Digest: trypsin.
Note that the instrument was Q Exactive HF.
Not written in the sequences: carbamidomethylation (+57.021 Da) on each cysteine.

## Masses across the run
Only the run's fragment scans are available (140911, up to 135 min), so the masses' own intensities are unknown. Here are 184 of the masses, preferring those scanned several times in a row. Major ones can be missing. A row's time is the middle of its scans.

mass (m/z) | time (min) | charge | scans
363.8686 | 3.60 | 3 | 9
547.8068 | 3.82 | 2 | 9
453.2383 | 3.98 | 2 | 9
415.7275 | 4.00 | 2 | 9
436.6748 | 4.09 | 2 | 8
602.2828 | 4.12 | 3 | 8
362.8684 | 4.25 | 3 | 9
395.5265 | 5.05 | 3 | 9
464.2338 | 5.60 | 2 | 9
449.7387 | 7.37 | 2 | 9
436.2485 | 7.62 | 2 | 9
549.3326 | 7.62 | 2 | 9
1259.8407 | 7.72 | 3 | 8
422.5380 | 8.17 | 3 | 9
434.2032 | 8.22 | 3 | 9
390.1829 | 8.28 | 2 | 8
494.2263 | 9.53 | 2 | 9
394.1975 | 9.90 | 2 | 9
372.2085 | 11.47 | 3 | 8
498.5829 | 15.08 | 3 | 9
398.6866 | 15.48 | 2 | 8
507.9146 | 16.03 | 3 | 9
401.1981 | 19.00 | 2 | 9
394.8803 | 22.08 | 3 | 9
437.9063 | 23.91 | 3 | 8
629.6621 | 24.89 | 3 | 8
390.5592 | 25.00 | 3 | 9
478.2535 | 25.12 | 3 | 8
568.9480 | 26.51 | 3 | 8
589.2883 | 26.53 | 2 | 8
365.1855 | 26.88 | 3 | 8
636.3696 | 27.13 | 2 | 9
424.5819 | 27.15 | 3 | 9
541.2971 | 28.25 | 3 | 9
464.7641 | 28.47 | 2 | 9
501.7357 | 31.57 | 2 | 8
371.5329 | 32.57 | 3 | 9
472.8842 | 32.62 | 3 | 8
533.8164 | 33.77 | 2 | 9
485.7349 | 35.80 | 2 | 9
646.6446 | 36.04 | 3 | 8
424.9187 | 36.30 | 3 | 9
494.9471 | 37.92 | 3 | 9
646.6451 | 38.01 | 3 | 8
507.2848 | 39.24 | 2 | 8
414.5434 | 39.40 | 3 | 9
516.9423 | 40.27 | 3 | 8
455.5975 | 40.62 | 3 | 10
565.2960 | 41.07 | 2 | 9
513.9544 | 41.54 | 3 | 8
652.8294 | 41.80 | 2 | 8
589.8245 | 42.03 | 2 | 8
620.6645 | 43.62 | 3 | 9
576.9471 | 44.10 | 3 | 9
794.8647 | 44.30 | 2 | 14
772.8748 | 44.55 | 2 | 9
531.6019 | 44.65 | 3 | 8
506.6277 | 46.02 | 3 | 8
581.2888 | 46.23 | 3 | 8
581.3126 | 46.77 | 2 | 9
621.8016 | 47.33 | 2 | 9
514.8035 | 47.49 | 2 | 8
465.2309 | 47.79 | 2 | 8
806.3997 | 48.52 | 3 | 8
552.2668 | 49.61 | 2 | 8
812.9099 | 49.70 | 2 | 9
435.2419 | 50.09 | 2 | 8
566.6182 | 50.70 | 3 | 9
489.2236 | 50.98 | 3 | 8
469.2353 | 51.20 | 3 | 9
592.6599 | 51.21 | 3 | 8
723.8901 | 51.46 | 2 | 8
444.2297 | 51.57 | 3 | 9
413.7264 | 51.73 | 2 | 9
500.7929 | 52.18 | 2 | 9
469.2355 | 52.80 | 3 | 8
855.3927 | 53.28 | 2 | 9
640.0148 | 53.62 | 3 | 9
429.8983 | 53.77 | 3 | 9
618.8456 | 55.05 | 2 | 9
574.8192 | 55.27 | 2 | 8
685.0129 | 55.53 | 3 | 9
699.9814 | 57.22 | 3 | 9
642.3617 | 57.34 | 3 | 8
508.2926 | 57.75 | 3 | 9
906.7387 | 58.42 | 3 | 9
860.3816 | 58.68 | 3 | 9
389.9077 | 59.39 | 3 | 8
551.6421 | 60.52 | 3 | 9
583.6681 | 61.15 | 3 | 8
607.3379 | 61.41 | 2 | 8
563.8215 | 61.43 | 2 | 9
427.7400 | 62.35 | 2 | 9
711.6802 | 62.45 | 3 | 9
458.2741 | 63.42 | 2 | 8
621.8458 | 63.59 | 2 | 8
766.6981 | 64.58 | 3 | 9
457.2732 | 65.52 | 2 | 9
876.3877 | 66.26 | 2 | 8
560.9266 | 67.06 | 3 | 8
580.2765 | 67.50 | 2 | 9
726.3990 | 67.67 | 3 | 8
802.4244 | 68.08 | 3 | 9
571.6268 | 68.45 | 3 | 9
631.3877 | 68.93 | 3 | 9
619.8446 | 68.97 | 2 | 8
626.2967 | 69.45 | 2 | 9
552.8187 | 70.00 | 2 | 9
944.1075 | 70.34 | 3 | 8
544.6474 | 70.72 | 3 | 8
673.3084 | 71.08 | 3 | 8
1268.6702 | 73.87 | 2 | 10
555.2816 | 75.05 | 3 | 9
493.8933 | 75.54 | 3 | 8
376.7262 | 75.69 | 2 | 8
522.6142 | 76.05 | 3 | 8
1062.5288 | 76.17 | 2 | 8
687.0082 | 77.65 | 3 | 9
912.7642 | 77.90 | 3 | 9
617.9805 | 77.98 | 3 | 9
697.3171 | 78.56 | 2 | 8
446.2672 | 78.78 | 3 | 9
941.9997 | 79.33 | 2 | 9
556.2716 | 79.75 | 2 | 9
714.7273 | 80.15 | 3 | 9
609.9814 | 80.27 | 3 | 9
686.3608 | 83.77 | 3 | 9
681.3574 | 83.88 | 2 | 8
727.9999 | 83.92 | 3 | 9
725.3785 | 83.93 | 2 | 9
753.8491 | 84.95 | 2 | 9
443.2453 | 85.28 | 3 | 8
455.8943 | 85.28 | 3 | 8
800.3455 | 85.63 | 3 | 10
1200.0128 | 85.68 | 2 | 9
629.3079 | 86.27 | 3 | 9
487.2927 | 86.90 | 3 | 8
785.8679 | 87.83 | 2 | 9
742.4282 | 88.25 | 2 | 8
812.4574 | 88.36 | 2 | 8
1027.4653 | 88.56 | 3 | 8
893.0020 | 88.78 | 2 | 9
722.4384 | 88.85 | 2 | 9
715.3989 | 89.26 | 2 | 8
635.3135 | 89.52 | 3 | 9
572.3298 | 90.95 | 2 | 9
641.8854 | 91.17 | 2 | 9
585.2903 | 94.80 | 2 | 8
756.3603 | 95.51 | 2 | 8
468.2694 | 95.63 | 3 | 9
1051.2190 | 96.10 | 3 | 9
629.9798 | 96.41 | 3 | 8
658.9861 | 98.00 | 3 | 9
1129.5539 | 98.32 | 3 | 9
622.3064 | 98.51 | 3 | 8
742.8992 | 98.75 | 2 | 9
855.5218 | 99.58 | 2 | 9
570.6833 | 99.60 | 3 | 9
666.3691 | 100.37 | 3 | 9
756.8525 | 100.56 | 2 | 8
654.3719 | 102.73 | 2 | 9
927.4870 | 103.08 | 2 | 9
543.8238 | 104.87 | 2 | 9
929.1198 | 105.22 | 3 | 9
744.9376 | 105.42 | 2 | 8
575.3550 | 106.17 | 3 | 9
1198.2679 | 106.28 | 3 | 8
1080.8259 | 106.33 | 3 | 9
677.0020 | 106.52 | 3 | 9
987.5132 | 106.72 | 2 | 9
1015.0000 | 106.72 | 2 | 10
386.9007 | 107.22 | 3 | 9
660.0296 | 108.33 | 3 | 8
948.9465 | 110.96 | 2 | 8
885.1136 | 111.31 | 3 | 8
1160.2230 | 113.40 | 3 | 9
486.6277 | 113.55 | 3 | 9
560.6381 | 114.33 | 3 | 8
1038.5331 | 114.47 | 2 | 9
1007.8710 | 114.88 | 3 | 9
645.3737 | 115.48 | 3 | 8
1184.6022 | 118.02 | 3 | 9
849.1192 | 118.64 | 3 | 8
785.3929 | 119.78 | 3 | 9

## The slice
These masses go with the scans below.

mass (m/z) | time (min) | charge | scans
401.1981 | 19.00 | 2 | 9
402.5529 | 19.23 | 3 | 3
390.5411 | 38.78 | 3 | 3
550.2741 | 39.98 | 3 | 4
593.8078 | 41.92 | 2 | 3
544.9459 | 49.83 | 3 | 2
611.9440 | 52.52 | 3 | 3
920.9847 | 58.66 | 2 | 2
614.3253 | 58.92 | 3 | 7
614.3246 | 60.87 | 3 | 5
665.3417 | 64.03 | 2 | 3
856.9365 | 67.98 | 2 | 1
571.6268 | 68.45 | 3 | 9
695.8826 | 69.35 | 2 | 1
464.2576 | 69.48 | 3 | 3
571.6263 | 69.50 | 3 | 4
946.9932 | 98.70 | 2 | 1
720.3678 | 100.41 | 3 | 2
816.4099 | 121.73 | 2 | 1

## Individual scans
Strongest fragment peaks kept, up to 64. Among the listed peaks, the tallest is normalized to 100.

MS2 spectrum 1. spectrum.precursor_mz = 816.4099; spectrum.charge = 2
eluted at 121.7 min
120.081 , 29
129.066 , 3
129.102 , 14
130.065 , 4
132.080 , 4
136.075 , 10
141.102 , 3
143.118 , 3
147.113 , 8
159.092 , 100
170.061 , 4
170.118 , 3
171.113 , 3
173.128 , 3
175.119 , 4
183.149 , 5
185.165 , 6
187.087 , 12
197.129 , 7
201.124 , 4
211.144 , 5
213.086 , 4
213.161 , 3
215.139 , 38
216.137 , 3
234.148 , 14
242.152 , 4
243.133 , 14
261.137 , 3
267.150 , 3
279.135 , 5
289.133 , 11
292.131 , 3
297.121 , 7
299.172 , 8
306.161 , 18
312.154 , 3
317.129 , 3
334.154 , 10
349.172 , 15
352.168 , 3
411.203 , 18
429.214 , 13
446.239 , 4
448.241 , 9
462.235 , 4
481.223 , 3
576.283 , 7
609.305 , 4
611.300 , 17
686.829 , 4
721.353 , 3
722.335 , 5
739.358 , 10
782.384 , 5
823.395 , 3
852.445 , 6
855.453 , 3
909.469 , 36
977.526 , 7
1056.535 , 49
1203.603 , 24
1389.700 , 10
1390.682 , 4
What it could be:
- EIWFFGLQYVDSK - very strong, 99%
Peak identities: 120.08 immonium F, 129.10 y_1-H2O, 136.08 immonium Y, 143.12 internal-GL-CO, 147.11 y_1, 159.09 immonium W, 171.11 internal-GL, 215.14 a_2, 216.14 y_2-H2O, 234.15 y_2, 242.15 internal-LQ, 243.13 b_2, 292.13 internal-QY, 299.17 internal-GLQ, 306.16 internal-WF-CO, 334.15 internal-WF, 349.17 y_3, 352.17 internal-FFG, 411.20 b_3-H2O, 429.21 b_3, 446.24 y_8-H2O++, 448.24 y_4, 462.24 internal-GLQY, 481.22 internal-WFF, 576.28 b_4, 611.30 y_5, 686.83 y_11-NH3++, 721.35 y_6-H2O, 722.34 y_6-NH3, 739.36 y_6, 852.45 y_7, 909.47 y_8, 1056.54 y_9, 1203.60 y_10, 1389.70 y_11

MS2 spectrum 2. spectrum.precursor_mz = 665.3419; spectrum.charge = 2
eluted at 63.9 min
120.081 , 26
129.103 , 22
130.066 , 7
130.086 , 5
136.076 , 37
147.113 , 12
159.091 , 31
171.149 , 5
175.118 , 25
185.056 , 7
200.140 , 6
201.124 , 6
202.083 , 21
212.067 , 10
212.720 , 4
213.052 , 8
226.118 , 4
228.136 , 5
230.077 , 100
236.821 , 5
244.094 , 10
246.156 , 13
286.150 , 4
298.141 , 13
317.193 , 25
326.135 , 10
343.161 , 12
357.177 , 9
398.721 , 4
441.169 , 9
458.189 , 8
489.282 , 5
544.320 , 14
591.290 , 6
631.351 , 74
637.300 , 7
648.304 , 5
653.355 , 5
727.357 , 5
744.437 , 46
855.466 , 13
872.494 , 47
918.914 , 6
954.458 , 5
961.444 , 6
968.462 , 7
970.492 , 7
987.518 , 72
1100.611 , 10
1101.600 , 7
What it could be:
- DNLDQLSNIAAR - very strong, 99%
Peak identities: 175.12 y_1, 200.14 internal-NL-CO, 201.12 internal-LS, 202.08 a_2, 212.07 b_2-H2O, 213.05 b_2-NH3, 228.14 internal-NL, 230.08 b_2, 244.09 internal-DQ, 246.16 y_2, 317.19 y_3, 326.14 b_3-NH3, 343.16 b_3, 357.18 internal-LDQ, 458.19 b_4, 544.32 y_5, 631.35 y_6, 744.44 y_7, 855.47 y_8-NH3, 872.49 y_8, 970.49 y_9-NH3, 987.52 y_9, 1100.61 y_10

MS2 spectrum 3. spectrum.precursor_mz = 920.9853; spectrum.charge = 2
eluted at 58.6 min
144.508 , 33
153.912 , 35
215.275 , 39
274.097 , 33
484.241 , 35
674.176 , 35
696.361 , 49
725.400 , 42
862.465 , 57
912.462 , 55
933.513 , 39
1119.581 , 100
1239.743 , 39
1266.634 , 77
What it could be:
- KGELFFWAHHQLTAR - strong, 90%
Peak identities: 725.40 y_6, 862.47 y_7, 912.46 p-NH3++, 933.51 y_8, 1119.58 y_9, 1266.63 y_10

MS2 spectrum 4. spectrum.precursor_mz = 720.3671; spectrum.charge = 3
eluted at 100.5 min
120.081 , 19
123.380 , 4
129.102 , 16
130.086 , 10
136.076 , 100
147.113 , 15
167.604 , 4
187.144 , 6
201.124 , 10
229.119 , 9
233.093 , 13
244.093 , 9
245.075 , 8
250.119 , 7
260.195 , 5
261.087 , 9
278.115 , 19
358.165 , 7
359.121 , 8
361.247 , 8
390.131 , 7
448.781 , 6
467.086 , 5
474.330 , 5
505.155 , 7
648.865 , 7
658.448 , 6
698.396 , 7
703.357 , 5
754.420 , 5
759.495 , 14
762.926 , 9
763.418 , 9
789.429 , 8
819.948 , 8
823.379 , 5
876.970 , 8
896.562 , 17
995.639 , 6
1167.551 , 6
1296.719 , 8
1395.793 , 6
What it could be:
- YNEDLEVDDAVHTAILTLK - very strong, 99%
Peak identities: 129.10 y_1-H2O, 130.09 y_1-NH3, 136.08 immonium Y, 147.11 y_1, 201.12 internal-DL-CO, 229.12 internal-DL, 244.09 internal-NE, 250.12 a_2, 260.20 y_2, 261.09 b_2-NH3, 278.12 b_2, 358.17 internal-EDL, 359.12 internal-NED, 361.25 y_3, 390.13 b_3-NH3, 448.78 y_8++, 474.33 y_4, 505.16 b_4-NH3, 648.87 y_12++, 658.45 y_6, 698.40 y_13++, 759.50 y_7, 762.93 y_14++, 876.97 y_16++, 896.56 y_8, 995.64 y_9, 1296.72 y_12, 1395.79 y_13

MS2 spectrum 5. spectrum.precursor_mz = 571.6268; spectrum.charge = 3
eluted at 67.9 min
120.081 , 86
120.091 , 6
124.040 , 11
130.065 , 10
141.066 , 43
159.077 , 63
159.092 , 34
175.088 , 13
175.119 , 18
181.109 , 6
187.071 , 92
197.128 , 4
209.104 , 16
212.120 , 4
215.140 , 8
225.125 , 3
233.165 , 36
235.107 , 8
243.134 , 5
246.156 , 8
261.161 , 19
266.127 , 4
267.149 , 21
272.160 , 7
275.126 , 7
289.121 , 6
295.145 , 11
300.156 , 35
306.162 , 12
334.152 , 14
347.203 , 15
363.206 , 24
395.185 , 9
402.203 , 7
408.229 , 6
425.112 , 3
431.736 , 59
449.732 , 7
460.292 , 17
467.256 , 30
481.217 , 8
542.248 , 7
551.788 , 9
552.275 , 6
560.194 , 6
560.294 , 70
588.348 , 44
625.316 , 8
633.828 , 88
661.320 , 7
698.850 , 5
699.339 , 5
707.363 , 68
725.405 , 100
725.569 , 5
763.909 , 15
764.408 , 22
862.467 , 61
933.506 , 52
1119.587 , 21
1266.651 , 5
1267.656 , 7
Against scan 3, this peptide measures about 128.10 Da lighter. Shared peaks include that scan's y_6, y_7, y_8, y_9 and y_10.
What it could be:
- GELFFWAHHQLTAR - very strong, 99%
Peak identities: 120.08 immonium F, 159.08 a_2, 159.09 immonium W, 175.12 y_1, 181.11 internal-AH-CO, 187.07 b_2, 197.13 internal-LT-H2O, 209.10 internal-AH, 215.14 internal-LT, 225.13 internal-EL-H2O, 233.17 internal-LF-CO, 243.13 internal-EL, 246.16 y_2, 261.16 internal-LF, 266.13 internal-HQ, 267.15 internal-FF-CO, 272.16 a_3, 275.13 internal-HH, 295.15 internal-FF, 300.16 b_3, 347.20 y_3, 363.21 y_6++, 395.19 internal-WAH, 408.23 internal-LFF, 431.74 y_7++, 460.29 y_4, 467.26 y_8++, 542.25 internal-FWAH, 560.29 y_9++, 588.35 y_5, 625.32 y_10-NH3++, 633.83 y_10++, 698.85 y_11-NH3++, 707.36 y_11++, 725.41 y_6, 763.91 y_12++, 764.41 y_12++ isotope, 862.47 y_7, 933.51 y_8, 1119.59 y_9, 1266.65 y_10, 1267.66 y_10 isotope

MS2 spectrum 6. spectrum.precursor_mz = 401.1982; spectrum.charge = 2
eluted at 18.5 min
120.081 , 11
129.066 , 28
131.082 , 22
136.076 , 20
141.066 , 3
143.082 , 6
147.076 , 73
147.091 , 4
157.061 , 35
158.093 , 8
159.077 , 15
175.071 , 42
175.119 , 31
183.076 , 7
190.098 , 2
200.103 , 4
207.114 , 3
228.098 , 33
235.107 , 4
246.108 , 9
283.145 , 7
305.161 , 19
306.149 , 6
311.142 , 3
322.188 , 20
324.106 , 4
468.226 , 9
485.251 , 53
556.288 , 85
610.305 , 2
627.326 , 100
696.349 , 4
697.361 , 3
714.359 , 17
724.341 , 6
What it could be:
- SSAFSFR - moderate, 75%
Peak identities: 120.08 immonium F, 131.08 internal-SA-CO, 141.07 internal-SA-H2O, 147.08 a_2, 157.06 b_2-H2O, 158.09 y_1-NH3, 159.08 internal-SA, 175.07 b_2, 175.12 y_1, 207.11 internal-FS-CO, 228.10 b_3-H2O, 235.11 internal-FS, 246.11 b_3, 305.16 y_2-NH3, 322.19 y_2, 556.29 y_4, 610.31 y_5-NH3, 627.33 y_5, 696.35 y_6-H2O, 714.36 y_6

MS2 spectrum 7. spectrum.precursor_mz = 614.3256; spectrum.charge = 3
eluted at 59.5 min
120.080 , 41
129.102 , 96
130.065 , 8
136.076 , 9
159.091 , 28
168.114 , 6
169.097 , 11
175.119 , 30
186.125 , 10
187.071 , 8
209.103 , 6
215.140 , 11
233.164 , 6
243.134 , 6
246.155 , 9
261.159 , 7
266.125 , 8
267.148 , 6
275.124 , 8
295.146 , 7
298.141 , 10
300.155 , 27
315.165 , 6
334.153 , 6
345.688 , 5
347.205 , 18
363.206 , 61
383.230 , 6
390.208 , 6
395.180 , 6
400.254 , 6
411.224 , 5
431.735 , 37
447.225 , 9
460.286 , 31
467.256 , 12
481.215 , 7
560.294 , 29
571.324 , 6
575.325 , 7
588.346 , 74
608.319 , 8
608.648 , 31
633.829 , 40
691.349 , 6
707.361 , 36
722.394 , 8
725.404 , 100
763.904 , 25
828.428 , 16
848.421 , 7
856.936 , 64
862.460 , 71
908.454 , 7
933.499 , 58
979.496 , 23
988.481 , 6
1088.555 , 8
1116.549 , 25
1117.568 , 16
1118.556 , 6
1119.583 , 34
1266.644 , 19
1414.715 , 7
Same neutral mass as scan 3, in a different charge state. The peaks in common include that scan's y_6, y_7, y_8, y_9 and y_10.
What it could be:
- KGELFFWAHHQLTAR - very strong, 99%
Peak identities: 120.08 immonium F, 159.09 immonium W, 168.11 b_2-H2O, 169.10 b_2-NH3, 175.12 y_1, 186.13 b_2, 187.07 internal-GE, 209.10 internal-AH, 215.14 internal-LT, 233.16 internal-LF-CO, 243.13 internal-EL, 246.16 y_2, 261.16 internal-LF, 266.13 internal-HQ, 267.15 internal-FF-CO, 275.12 internal-HH, 295.15 internal-FF, 298.14 b_3-NH3, 300.16 internal-GEL, 315.17 b_3, 334.15 internal-FW, 347.21 y_3, 363.21 y_6++, 395.18 internal-WAH, 411.22 b_4-NH3, 431.74 y_7++, 447.23 internal-GELF, 460.29 y_4, 467.26 y_8++, 560.29 y_9++, 571.32 y_5-NH3, 575.33 b_5, 588.35 y_5, 608.32 p-H2O+++, 608.65 p-NH3+++, 633.83 y_10++, 691.35 b_11++, 707.36 y_11++, 722.39 b_6, 725.40 y_6, 763.90 y_12++, 828.43 y_13++, 848.42 y_14-NH3++, 856.94 y_14++, 862.46 y_7, 908.45 b_7, 933.50 y_8, 979.50 b_8, 1116.55 b_9, 1119.58 y_9, 1266.64 y_10

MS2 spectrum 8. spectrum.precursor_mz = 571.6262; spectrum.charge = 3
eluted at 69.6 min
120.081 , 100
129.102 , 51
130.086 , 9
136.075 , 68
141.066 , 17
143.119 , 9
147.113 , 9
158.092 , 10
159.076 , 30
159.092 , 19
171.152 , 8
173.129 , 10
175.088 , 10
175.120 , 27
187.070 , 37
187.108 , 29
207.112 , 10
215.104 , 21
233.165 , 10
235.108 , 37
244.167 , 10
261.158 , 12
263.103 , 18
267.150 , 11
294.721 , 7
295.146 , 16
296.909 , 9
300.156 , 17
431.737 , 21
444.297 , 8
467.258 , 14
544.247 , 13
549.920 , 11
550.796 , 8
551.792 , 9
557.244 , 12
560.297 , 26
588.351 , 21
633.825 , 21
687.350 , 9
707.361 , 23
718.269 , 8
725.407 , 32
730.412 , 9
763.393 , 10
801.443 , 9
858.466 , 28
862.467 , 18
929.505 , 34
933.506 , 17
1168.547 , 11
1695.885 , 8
Same precursor as scan 5, but 2 min later. Shared peaks include scan 5's y_6, y_7, y_7++, y_8, y_8++, y_9++, y_10++ and y_11++.
What it could be:
- GELFFWAHHQLTAR - very strong, 99%
Peak identities: 120.08 immonium F, 158.09 y_1-NH3, 159.08 a_2, 159.09 immonium W, 175.12 y_1, 187.07 b_2, 233.17 internal-LF-CO, 261.16 internal-LF, 267.15 internal-FF-CO, 295.15 internal-FF, 300.16 b_3, 431.74 y_7++, 467.26 y_8++, 551.79 y_9-NH3++, 560.30 y_9++, 588.35 y_5, 633.83 y_10++, 707.36 y_11++, 725.41 y_6, 862.47 y_7, 933.51 y_8
Further peaks fit a co-eluting peptide: DVAGAEALLER, 2+, precursor 572.30. Ions: 215.10 b_2, 730.41 y_6, 801.44 y_7, 858.47 y_8, 929.51 y_9

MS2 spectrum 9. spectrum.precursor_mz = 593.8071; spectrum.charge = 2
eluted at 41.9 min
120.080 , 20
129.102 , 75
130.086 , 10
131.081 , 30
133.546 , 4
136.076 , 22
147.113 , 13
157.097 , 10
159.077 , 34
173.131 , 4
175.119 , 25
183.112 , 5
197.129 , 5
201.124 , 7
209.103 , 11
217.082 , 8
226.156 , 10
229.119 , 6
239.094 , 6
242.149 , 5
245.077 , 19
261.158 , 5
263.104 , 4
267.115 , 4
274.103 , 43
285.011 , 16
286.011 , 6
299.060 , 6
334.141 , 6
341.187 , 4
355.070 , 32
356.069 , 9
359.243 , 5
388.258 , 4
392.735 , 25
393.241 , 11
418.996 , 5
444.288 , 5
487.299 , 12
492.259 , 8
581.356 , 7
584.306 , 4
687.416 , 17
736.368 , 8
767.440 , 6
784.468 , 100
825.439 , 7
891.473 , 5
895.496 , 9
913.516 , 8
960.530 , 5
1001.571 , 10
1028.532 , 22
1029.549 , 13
What it could be:
- SADEPSLQLAR - very strong, 99%
Peak identities: 131.08 a_2, 159.08 b_2, 175.12 y_1, 183.11 internal-SL-H2O, 201.12 internal-SL, 217.08 internal-DE-CO, 242.15 internal-LQ, 245.08 internal-DE, 274.10 b_3, 359.24 y_3, 392.74 y_7++, 487.30 y_4, 687.42 y_6, 767.44 y_7-NH3, 784.47 y_7, 895.50 y_8-H2O, 913.52 y_8, 1028.53 y_9

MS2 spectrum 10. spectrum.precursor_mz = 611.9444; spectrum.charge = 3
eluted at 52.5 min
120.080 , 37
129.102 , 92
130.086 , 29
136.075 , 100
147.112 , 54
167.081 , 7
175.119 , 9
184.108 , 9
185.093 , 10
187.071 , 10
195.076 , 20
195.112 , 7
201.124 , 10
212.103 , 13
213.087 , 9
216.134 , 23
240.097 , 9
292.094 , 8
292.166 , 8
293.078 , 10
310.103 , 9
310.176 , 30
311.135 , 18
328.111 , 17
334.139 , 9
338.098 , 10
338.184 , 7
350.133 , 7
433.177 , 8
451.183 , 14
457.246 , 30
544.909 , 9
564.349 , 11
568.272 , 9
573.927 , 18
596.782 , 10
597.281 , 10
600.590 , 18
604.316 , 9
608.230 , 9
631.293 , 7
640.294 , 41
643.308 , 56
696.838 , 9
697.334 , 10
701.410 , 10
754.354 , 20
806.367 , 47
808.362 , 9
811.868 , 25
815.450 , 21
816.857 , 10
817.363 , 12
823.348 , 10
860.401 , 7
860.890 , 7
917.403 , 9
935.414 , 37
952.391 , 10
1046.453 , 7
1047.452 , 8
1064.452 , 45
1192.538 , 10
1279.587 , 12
What it could be:
- NPDDISKEEYGEFYK - very strong, 99%
Peak identities: 120.08 immonium F, 129.10 y_1-H2O, 130.09 y_1-NH3, 136.08 immonium Y, 147.11 y_1, 184.11 a_2, 185.09 internal-PD-CO, 187.07 internal-GE, 195.08 b_2-NH3, 201.12 internal-IS, 212.10 b_2, 213.09 internal-PD, 216.13 internal-SK, 292.17 y_2-H2O, 310.10 b_3-NH3, 310.18 y_2, 328.11 internal-PDD, 334.14 internal-GEF, 350.13 internal-EYG, 457.25 y_3, 568.27 y_4-H2O, 573.93 y_14+++, 596.78 y_9++, 597.28 y_9++ isotope, 631.29 y_10-H2O++, 640.29 y_10++, 643.31 y_5, 696.84 y_11++, 697.33 y_11++ isotope, 754.35 y_12++, 806.37 y_6, 811.87 y_13++, 860.40 y_14++, 917.40 y_7-H2O, 935.41 y_7, 1046.45 y_8-H2O, 1047.45 y_8-H2O isotope, 1064.45 y_8, 1192.54 y_9, 1279.59 y_10

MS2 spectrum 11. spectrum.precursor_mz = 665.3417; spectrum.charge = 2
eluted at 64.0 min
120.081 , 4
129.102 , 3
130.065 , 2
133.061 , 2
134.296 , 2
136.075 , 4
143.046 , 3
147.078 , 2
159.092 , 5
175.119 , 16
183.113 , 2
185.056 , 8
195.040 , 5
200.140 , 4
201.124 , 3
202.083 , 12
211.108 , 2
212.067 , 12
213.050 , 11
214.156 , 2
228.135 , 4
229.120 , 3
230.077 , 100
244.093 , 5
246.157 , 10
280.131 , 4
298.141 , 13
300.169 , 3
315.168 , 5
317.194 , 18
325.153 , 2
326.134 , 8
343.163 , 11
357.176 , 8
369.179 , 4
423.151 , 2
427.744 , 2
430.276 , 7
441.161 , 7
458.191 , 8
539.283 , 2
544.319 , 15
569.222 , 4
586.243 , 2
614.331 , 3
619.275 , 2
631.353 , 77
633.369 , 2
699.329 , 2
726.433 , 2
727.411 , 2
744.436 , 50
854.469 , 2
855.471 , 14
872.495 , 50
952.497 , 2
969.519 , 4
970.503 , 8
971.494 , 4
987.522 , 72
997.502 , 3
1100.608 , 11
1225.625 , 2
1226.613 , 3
Same precursor as scan 2 and at about the same time. The peaks in common include that scan's y_2, y_3, y_5, y_6, y_7, y_8, y_9 and y_10.
What it could be:
- DNLDQLSNIAAR - very strong, 99%
Peak identities: 175.12 y_1, 183.11 internal-LS-H2O, 200.14 internal-NL-CO, 201.12 internal-LS, 202.08 a_2, 212.07 b_2-H2O, 213.05 b_2-NH3, 228.14 internal-NL, 229.12 internal-LD, 230.08 b_2, 244.09 internal-DQ, 246.16 y_2, 300.17 y_3-NH3, 315.17 a_3, 317.19 y_3, 325.15 b_3-H2O, 326.13 b_3-NH3, 343.16 b_3, 357.18 internal-LDQ, 427.74 y_8-H2O++, 430.28 y_4, 441.16 b_4-NH3, 458.19 b_4, 544.32 y_5, 569.22 b_5-NH3, 586.24 b_5, 614.33 y_6-NH3, 631.35 y_6, 699.33 b_6, 726.43 y_7-H2O, 727.41 y_7-NH3, 744.44 y_7, 855.47 y_8-NH3, 872.50 y_8, 969.52 y_9-H2O, 970.50 y_9-NH3, 987.52 y_9, 1100.61 y_10

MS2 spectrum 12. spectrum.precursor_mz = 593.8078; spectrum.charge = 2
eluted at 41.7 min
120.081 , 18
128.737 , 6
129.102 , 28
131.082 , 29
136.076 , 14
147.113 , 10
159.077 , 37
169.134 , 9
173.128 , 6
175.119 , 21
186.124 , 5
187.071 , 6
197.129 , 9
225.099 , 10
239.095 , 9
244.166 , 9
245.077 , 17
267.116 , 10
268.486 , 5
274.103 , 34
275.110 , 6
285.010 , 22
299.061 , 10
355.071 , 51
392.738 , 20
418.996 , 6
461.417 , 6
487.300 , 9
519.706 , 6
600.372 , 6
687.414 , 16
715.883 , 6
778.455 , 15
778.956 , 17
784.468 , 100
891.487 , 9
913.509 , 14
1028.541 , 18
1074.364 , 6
The same precursor as scan 9 and at about the same time. The peaks in common include scan 9's b_3, y_1, y_4, y_6, y_7, y_7++, y_8 and y_9.
What it could be:
- SADEPSLQLAR - very strong, 99%
Peak identities: 131.08 a_2, 159.08 b_2, 175.12 y_1, 187.07 internal-AD, 245.08 internal-DE, 274.10 b_3, 392.74 y_7++, 487.30 y_4, 687.41 y_6, 784.47 y_7, 913.51 y_8, 1028.54 y_9

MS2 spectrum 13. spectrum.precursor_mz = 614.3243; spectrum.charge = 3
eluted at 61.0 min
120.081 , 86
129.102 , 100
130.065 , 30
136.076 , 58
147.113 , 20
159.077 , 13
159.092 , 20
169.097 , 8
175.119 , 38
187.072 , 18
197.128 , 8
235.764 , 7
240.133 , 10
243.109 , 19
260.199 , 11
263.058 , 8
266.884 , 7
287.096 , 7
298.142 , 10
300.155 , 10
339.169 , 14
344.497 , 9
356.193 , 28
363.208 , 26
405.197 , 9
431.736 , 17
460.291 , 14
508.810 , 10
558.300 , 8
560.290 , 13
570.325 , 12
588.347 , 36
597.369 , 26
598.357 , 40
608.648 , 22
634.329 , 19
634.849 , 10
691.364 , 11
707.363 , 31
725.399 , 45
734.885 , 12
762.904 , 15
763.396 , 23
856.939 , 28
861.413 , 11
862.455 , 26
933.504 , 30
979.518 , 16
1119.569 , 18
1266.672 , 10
The same precursor as scan 7, but 2 min later. The peaks in common include scan 7's y_7, y_7++, y_8, y_9, y_9++, y_10, y_11++ and y_14++.
What it could be:
- KGELFFWAHHQLTAR - very strong, 99%
Peak identities: 120.08 immonium F, 159.08 internal-GE-CO, 159.09 immonium W, 169.10 b_2-NH3, 175.12 y_1, 187.07 internal-GE, 298.14 b_3-NH3, 300.16 internal-GEL, 363.21 y_6++, 431.74 y_7++, 460.29 y_4, 558.30 b_5-NH3, 560.29 y_9++, 570.33 y_5-H2O, 588.35 y_5, 608.65 p-NH3+++, 707.36 y_11++, 725.40 y_6, 856.94 y_14++, 862.46 y_7, 933.50 y_8, 979.52 b_8, 1119.57 y_9, 1266.67 y_10

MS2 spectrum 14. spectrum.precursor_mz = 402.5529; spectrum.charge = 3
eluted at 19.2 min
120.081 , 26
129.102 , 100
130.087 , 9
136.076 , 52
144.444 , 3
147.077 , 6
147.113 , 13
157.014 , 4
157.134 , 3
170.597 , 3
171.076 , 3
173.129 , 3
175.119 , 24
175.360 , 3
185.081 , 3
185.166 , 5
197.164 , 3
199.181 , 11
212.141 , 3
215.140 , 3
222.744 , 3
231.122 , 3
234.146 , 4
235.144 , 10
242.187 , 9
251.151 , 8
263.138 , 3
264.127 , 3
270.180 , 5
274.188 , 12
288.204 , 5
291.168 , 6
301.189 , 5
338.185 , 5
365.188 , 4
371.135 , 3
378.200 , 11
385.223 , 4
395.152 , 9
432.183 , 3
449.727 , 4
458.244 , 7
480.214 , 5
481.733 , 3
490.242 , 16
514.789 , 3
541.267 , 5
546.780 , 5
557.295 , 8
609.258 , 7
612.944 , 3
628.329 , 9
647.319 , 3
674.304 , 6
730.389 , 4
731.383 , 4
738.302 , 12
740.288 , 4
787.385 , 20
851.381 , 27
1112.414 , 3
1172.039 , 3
What it could be:
- IIKLEEDM[Oxidation]AK - moderate, 65%
- LIKLEEDM[Oxidation]AK - very weak, 30%
Peak identities (first sequence): 129.10 y_1-H2O, 130.09 y_1-NH3, 147.11 y_1, 199.18 a_2, 301.19 y_3-CH4SO, 365.19 y_3, 458.24 y_8-CH4SO++, 480.21 y_4, 481.73 y_8-NH3++, 490.24 y_8++, 514.79 y_9-CH4SO++, 546.78 y_9++, 609.26 y_5, 674.30 y_6-CH4SO, 738.30 y_6, 787.39 y_7-CH4SO, 851.38 y_7

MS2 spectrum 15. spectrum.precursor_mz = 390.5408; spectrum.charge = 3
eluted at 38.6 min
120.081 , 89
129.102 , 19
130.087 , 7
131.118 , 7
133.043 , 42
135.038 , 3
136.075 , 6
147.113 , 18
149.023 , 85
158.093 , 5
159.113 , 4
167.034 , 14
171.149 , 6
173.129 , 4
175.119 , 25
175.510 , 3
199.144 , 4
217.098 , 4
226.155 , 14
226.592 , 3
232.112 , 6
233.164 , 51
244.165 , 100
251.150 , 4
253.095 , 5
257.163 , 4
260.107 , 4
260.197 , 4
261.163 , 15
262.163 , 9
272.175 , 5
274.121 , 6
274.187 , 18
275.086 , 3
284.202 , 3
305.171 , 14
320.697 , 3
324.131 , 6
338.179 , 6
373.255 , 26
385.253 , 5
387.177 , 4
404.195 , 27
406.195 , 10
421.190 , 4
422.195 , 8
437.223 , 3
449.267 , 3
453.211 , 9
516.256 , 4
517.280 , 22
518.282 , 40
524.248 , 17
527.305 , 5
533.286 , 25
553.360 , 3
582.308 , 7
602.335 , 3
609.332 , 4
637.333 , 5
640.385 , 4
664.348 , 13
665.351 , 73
What it could be:
- SIHDALCVVR - moderate, 80%
- SIHDAICVVR - very weak, 20%
Peak identities (first sequence): 133.04 immonium C(cam), 158.09 y_1-NH3, 173.13 a_2, 175.12 y_1, 257.16 y_2-NH3, 274.19 y_2, 338.18 b_3, 373.26 y_3, 453.21 b_4, 516.26 y_4-NH3, 524.25 b_5, 533.29 y_4, 609.33 a_6, 637.33 b_6

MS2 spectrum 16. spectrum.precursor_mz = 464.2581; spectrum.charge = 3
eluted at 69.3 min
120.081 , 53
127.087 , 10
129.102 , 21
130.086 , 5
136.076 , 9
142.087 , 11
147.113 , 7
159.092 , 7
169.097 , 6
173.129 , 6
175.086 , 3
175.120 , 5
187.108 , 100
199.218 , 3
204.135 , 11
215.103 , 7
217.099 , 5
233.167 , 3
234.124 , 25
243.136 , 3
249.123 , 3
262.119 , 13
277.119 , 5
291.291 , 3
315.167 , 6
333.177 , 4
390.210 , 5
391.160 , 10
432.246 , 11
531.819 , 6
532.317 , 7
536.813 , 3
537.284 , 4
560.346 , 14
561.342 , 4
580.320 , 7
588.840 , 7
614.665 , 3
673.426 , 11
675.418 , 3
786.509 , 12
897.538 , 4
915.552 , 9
What it could be:
- DVNFELIKVEGK - very strong, 99%
Peak identities: 120.08 immonium F, 129.10 y_1-H2O, 130.09 y_1-NH3, 147.11 y_1, 187.11 a_2, 204.14 y_2, 215.10 b_2, 234.12 internal-NF-CO, 243.14 internal-EL, 249.12 internal-FE-CO, 262.12 internal-NF, 277.12 internal-FE, 315.17 y_3-H2O, 333.18 y_3, 391.16 internal-NFE, 432.25 y_4, 531.82 y_9++, 532.32 y_9++ isotope, 560.35 y_5, 580.32 y_10-NH3++, 588.84 y_10++, 673.43 y_6, 786.51 y_7, 897.54 y_8-H2O, 915.55 y_8

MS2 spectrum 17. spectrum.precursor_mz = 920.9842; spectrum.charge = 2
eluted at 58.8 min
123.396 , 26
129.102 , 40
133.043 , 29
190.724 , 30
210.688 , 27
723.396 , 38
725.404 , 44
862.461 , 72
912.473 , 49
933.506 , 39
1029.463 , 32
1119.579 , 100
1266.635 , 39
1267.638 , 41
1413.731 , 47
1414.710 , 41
Same neutral mass as scan 7, at another charge. Recurring here: scan 7's y_6, y_7, y_8, y_9 and y_10.
What it could be:
- KGELFFWAHHQLTAR - strong, 90%
Peak identities: 725.40 y_6, 862.46 y_7, 912.47 p-NH3++, 933.51 y_8, 1119.58 y_9, 1266.64 y_10, 1267.64 y_10 isotope, 1413.73 y_11

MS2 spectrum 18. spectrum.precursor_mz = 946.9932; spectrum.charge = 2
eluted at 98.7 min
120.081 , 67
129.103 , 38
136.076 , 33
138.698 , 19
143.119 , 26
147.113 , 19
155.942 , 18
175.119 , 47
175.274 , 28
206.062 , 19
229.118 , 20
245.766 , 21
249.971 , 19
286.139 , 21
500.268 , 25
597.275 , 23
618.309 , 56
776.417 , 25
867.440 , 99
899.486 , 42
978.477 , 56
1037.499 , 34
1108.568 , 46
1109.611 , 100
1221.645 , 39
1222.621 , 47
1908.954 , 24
What it could be: unidentified

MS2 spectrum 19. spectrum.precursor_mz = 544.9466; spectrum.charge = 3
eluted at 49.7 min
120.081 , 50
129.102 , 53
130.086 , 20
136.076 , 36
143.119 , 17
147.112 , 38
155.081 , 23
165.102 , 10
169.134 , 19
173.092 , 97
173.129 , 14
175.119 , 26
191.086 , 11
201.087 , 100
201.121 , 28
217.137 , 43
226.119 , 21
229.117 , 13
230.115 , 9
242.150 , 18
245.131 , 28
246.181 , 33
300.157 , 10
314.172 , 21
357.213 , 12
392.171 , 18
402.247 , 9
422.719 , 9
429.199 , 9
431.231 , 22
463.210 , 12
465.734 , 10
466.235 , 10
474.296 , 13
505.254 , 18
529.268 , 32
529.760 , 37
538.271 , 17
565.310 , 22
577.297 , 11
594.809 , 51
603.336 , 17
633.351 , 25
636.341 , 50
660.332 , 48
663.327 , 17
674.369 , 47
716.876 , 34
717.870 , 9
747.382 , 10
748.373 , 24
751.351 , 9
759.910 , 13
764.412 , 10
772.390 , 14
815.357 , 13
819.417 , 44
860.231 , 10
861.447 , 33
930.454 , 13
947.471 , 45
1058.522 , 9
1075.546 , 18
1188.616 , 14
What it could be:
- AELMLQQADKLGCR - very strong, 99%
Peak identities: 173.09 a_2, 175.12 y_1, 201.09 b_2, 217.14 internal-LM-CO, 242.15 internal-LQ, 245.13 internal-LM, 314.17 b_3, 357.21 internal-DKL, 392.17 y_3, 465.73 y_8-NH3++, 466.24 y_8-NH3++ isotope, 505.25 y_4, 529.27 y_9-H2O++, 529.76 y_9-NH3++, 538.27 y_9++, 594.81 y_10++, 633.35 y_5, 660.33 y_11++, 716.88 y_12++, 748.37 y_6, 772.39 y_13-H2O++, 819.42 y_7, 930.45 y_8-NH3, 947.47 y_8, 1075.55 y_9, 1188.62 y_10

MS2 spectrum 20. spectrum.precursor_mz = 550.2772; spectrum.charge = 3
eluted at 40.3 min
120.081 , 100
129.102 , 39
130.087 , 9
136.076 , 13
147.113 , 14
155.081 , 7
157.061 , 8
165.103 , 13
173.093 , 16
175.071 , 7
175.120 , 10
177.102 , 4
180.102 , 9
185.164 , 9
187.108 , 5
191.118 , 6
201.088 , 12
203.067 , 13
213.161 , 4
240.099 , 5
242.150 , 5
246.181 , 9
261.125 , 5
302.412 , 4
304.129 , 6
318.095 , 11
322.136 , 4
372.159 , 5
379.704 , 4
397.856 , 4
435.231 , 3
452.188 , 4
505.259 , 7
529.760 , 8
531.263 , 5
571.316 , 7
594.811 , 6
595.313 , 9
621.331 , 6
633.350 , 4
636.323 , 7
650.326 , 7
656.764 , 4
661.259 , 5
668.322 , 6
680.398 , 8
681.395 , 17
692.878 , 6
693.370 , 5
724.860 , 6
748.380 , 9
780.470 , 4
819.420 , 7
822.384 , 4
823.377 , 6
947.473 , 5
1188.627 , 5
Against scan 19, this peptide measures about 15.99 Da heavier. The peaks in common include scan 19's y_1, y_4, y_5, y_6, y_7, y_8, y_10 and y_10++. Moved by the same mass, divided by the ion's charge: that scan's y_11++ to 668.32, y_12++ to 724.86.
What it could be:
- AELM[Oxidation]LQQADKLGCR - very strong, 99%
Peak identities: 173.09 a_2, 175.12 y_1, 201.09 b_2, 505.26 y_4, 529.76 y_9-NH3++, 594.81 y_10++, 595.31 y_10++ isotope, 633.35 y_5, 668.32 y_11++, 692.88 y_12-CH4SO++, 724.86 y_12++, 748.38 y_6, 819.42 y_7, 947.47 y_8, 1188.63 y_10

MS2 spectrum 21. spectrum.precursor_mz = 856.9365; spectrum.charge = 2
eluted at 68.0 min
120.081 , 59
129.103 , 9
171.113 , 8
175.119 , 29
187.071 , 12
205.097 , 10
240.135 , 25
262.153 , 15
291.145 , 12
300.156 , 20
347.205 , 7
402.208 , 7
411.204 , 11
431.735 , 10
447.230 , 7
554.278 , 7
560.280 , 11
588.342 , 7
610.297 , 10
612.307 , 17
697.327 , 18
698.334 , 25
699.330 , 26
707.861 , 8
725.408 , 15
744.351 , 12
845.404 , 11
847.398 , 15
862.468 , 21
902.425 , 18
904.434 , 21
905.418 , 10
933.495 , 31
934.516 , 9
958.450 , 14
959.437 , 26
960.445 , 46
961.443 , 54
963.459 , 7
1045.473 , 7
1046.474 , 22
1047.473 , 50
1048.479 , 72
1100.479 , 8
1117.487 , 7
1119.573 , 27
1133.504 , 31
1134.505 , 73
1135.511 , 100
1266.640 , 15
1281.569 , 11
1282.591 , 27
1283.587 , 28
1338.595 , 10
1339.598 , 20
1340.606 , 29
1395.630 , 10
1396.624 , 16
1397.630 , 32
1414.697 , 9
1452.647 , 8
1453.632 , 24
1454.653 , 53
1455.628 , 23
Same neutral mass as scan 5, in a different charge state and at about the same time. The peaks in common include that scan's y_3, y_5, y_6, y_7, y_7++, y_8, y_9 and y_10.
What it could be:
- GELFFWAHHQLTAR - very strong, 99%
Peak identities: 120.08 immonium F, 175.12 y_1, 187.07 b_2, 300.16 b_3, 347.21 y_3, 431.74 y_7++, 447.23 b_4, 588.34 y_5, 725.41 y_6, 862.47 y_7, 933.50 y_8, 1119.57 y_9, 1266.64 y_10

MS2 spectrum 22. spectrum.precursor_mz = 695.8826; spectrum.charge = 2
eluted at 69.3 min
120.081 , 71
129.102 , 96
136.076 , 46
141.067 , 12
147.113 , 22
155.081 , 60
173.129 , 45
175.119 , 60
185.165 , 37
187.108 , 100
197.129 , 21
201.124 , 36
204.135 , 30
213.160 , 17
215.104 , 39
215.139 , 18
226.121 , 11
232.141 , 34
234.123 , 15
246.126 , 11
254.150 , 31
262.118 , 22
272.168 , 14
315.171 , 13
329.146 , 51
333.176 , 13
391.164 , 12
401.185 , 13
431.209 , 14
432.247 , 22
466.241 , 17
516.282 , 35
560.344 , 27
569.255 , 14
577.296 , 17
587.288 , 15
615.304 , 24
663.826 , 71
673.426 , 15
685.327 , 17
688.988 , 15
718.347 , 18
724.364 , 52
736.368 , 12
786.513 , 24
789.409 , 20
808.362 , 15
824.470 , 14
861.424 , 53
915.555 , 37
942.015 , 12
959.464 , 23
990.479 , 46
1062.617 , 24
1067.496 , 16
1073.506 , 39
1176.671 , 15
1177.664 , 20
Same neutral mass as scan 16, in a different charge state and at about the same time. Shared peaks include scan 16's y_1, y_2, y_3, y_4, y_5, y_6, y_7 and y_8.
What it could be:
- DVNFELIKVEGK - very strong, 99%
Peak identities: 120.08 immonium F, 129.10 y_1-H2O, 147.11 y_1, 187.11 a_2, 204.14 y_2, 215.10 b_2, 315.17 y_3-H2O, 329.15 b_3, 333.18 y_3, 391.16 internal-NFE, 432.25 y_4, 560.34 y_5, 673.43 y_6, 718.35 b_6, 786.51 y_7, 915.56 y_8, 1062.62 y_9, 1176.67 y_10, 1177.66 y_10 isotope

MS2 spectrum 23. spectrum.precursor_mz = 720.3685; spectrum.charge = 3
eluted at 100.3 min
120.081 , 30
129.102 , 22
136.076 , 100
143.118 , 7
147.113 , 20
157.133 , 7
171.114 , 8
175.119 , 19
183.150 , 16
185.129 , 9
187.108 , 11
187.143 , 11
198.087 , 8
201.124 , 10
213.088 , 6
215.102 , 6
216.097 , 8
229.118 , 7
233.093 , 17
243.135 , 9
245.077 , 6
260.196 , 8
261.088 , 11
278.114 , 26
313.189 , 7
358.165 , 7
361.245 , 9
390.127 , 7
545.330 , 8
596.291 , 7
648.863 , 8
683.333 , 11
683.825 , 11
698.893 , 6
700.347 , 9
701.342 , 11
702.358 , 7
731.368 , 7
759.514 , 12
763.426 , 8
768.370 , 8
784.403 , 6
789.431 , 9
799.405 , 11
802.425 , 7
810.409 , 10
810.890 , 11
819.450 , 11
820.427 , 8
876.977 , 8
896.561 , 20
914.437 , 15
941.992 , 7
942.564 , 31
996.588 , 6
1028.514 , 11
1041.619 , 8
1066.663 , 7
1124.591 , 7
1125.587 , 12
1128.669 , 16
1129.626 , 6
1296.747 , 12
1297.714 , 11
The same precursor as scan 4 and at about the same time. Recurring here: scan 4's b_2, y_1, y_2, y_3, y_8, y_12++ and y_16++.
What it could be:
- YNEDLEVDDAVHTAILTLK - very strong, 99%
Peak identities: 129.10 y_1-H2O, 136.08 immonium Y, 147.11 y_1, 260.20 y_2, 261.09 b_2-NH3, 278.11 b_2, 358.17 internal-EDL, 361.25 y_3, 390.13 b_3-NH3, 648.86 y_12++, 876.98 y_16++, 896.56 y_8, 1066.66 y_10
Further peaks fit a co-eluting peptide: ALQSVGQIVGEVLK, 2+, precursor 720.93. Ions: 185.13 b_2, 313.19 b_3, 545.33 y_5, 942.56 y_9, 1128.67 y_11

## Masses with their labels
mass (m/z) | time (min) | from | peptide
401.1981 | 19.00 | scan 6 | SSAFSFR (uncertain)
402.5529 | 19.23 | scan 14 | IIKLEEDM[Oxidation]AK (I or L uncertain)
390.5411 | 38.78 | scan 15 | SIHDALCVVR (I or L uncertain)
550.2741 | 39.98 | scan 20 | AELM[Oxidation]LQQADKLGCR
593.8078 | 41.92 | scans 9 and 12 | SADEPSLQLAR
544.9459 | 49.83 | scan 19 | AELMLQQADKLGCR
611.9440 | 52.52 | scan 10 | NPDDISKEEYGEFYK
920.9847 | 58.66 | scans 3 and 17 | KGELFFWAHHQLTAR
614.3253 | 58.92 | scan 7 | KGELFFWAHHQLTAR
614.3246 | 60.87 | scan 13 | KGELFFWAHHQLTAR
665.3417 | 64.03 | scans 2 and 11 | DNLDQLSNIAAR
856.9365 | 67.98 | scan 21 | GELFFWAHHQLTAR
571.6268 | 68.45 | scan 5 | GELFFWAHHQLTAR
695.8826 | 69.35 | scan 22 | DVNFELIKVEGK
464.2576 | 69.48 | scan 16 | DVNFELIKVEGK
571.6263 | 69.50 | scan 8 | GELFFWAHHQLTAR
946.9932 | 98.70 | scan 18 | unlabelled
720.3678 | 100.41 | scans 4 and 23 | YNEDLEVDDAVHTAILTLK
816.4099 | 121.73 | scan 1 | EIWFFGLQYVDSK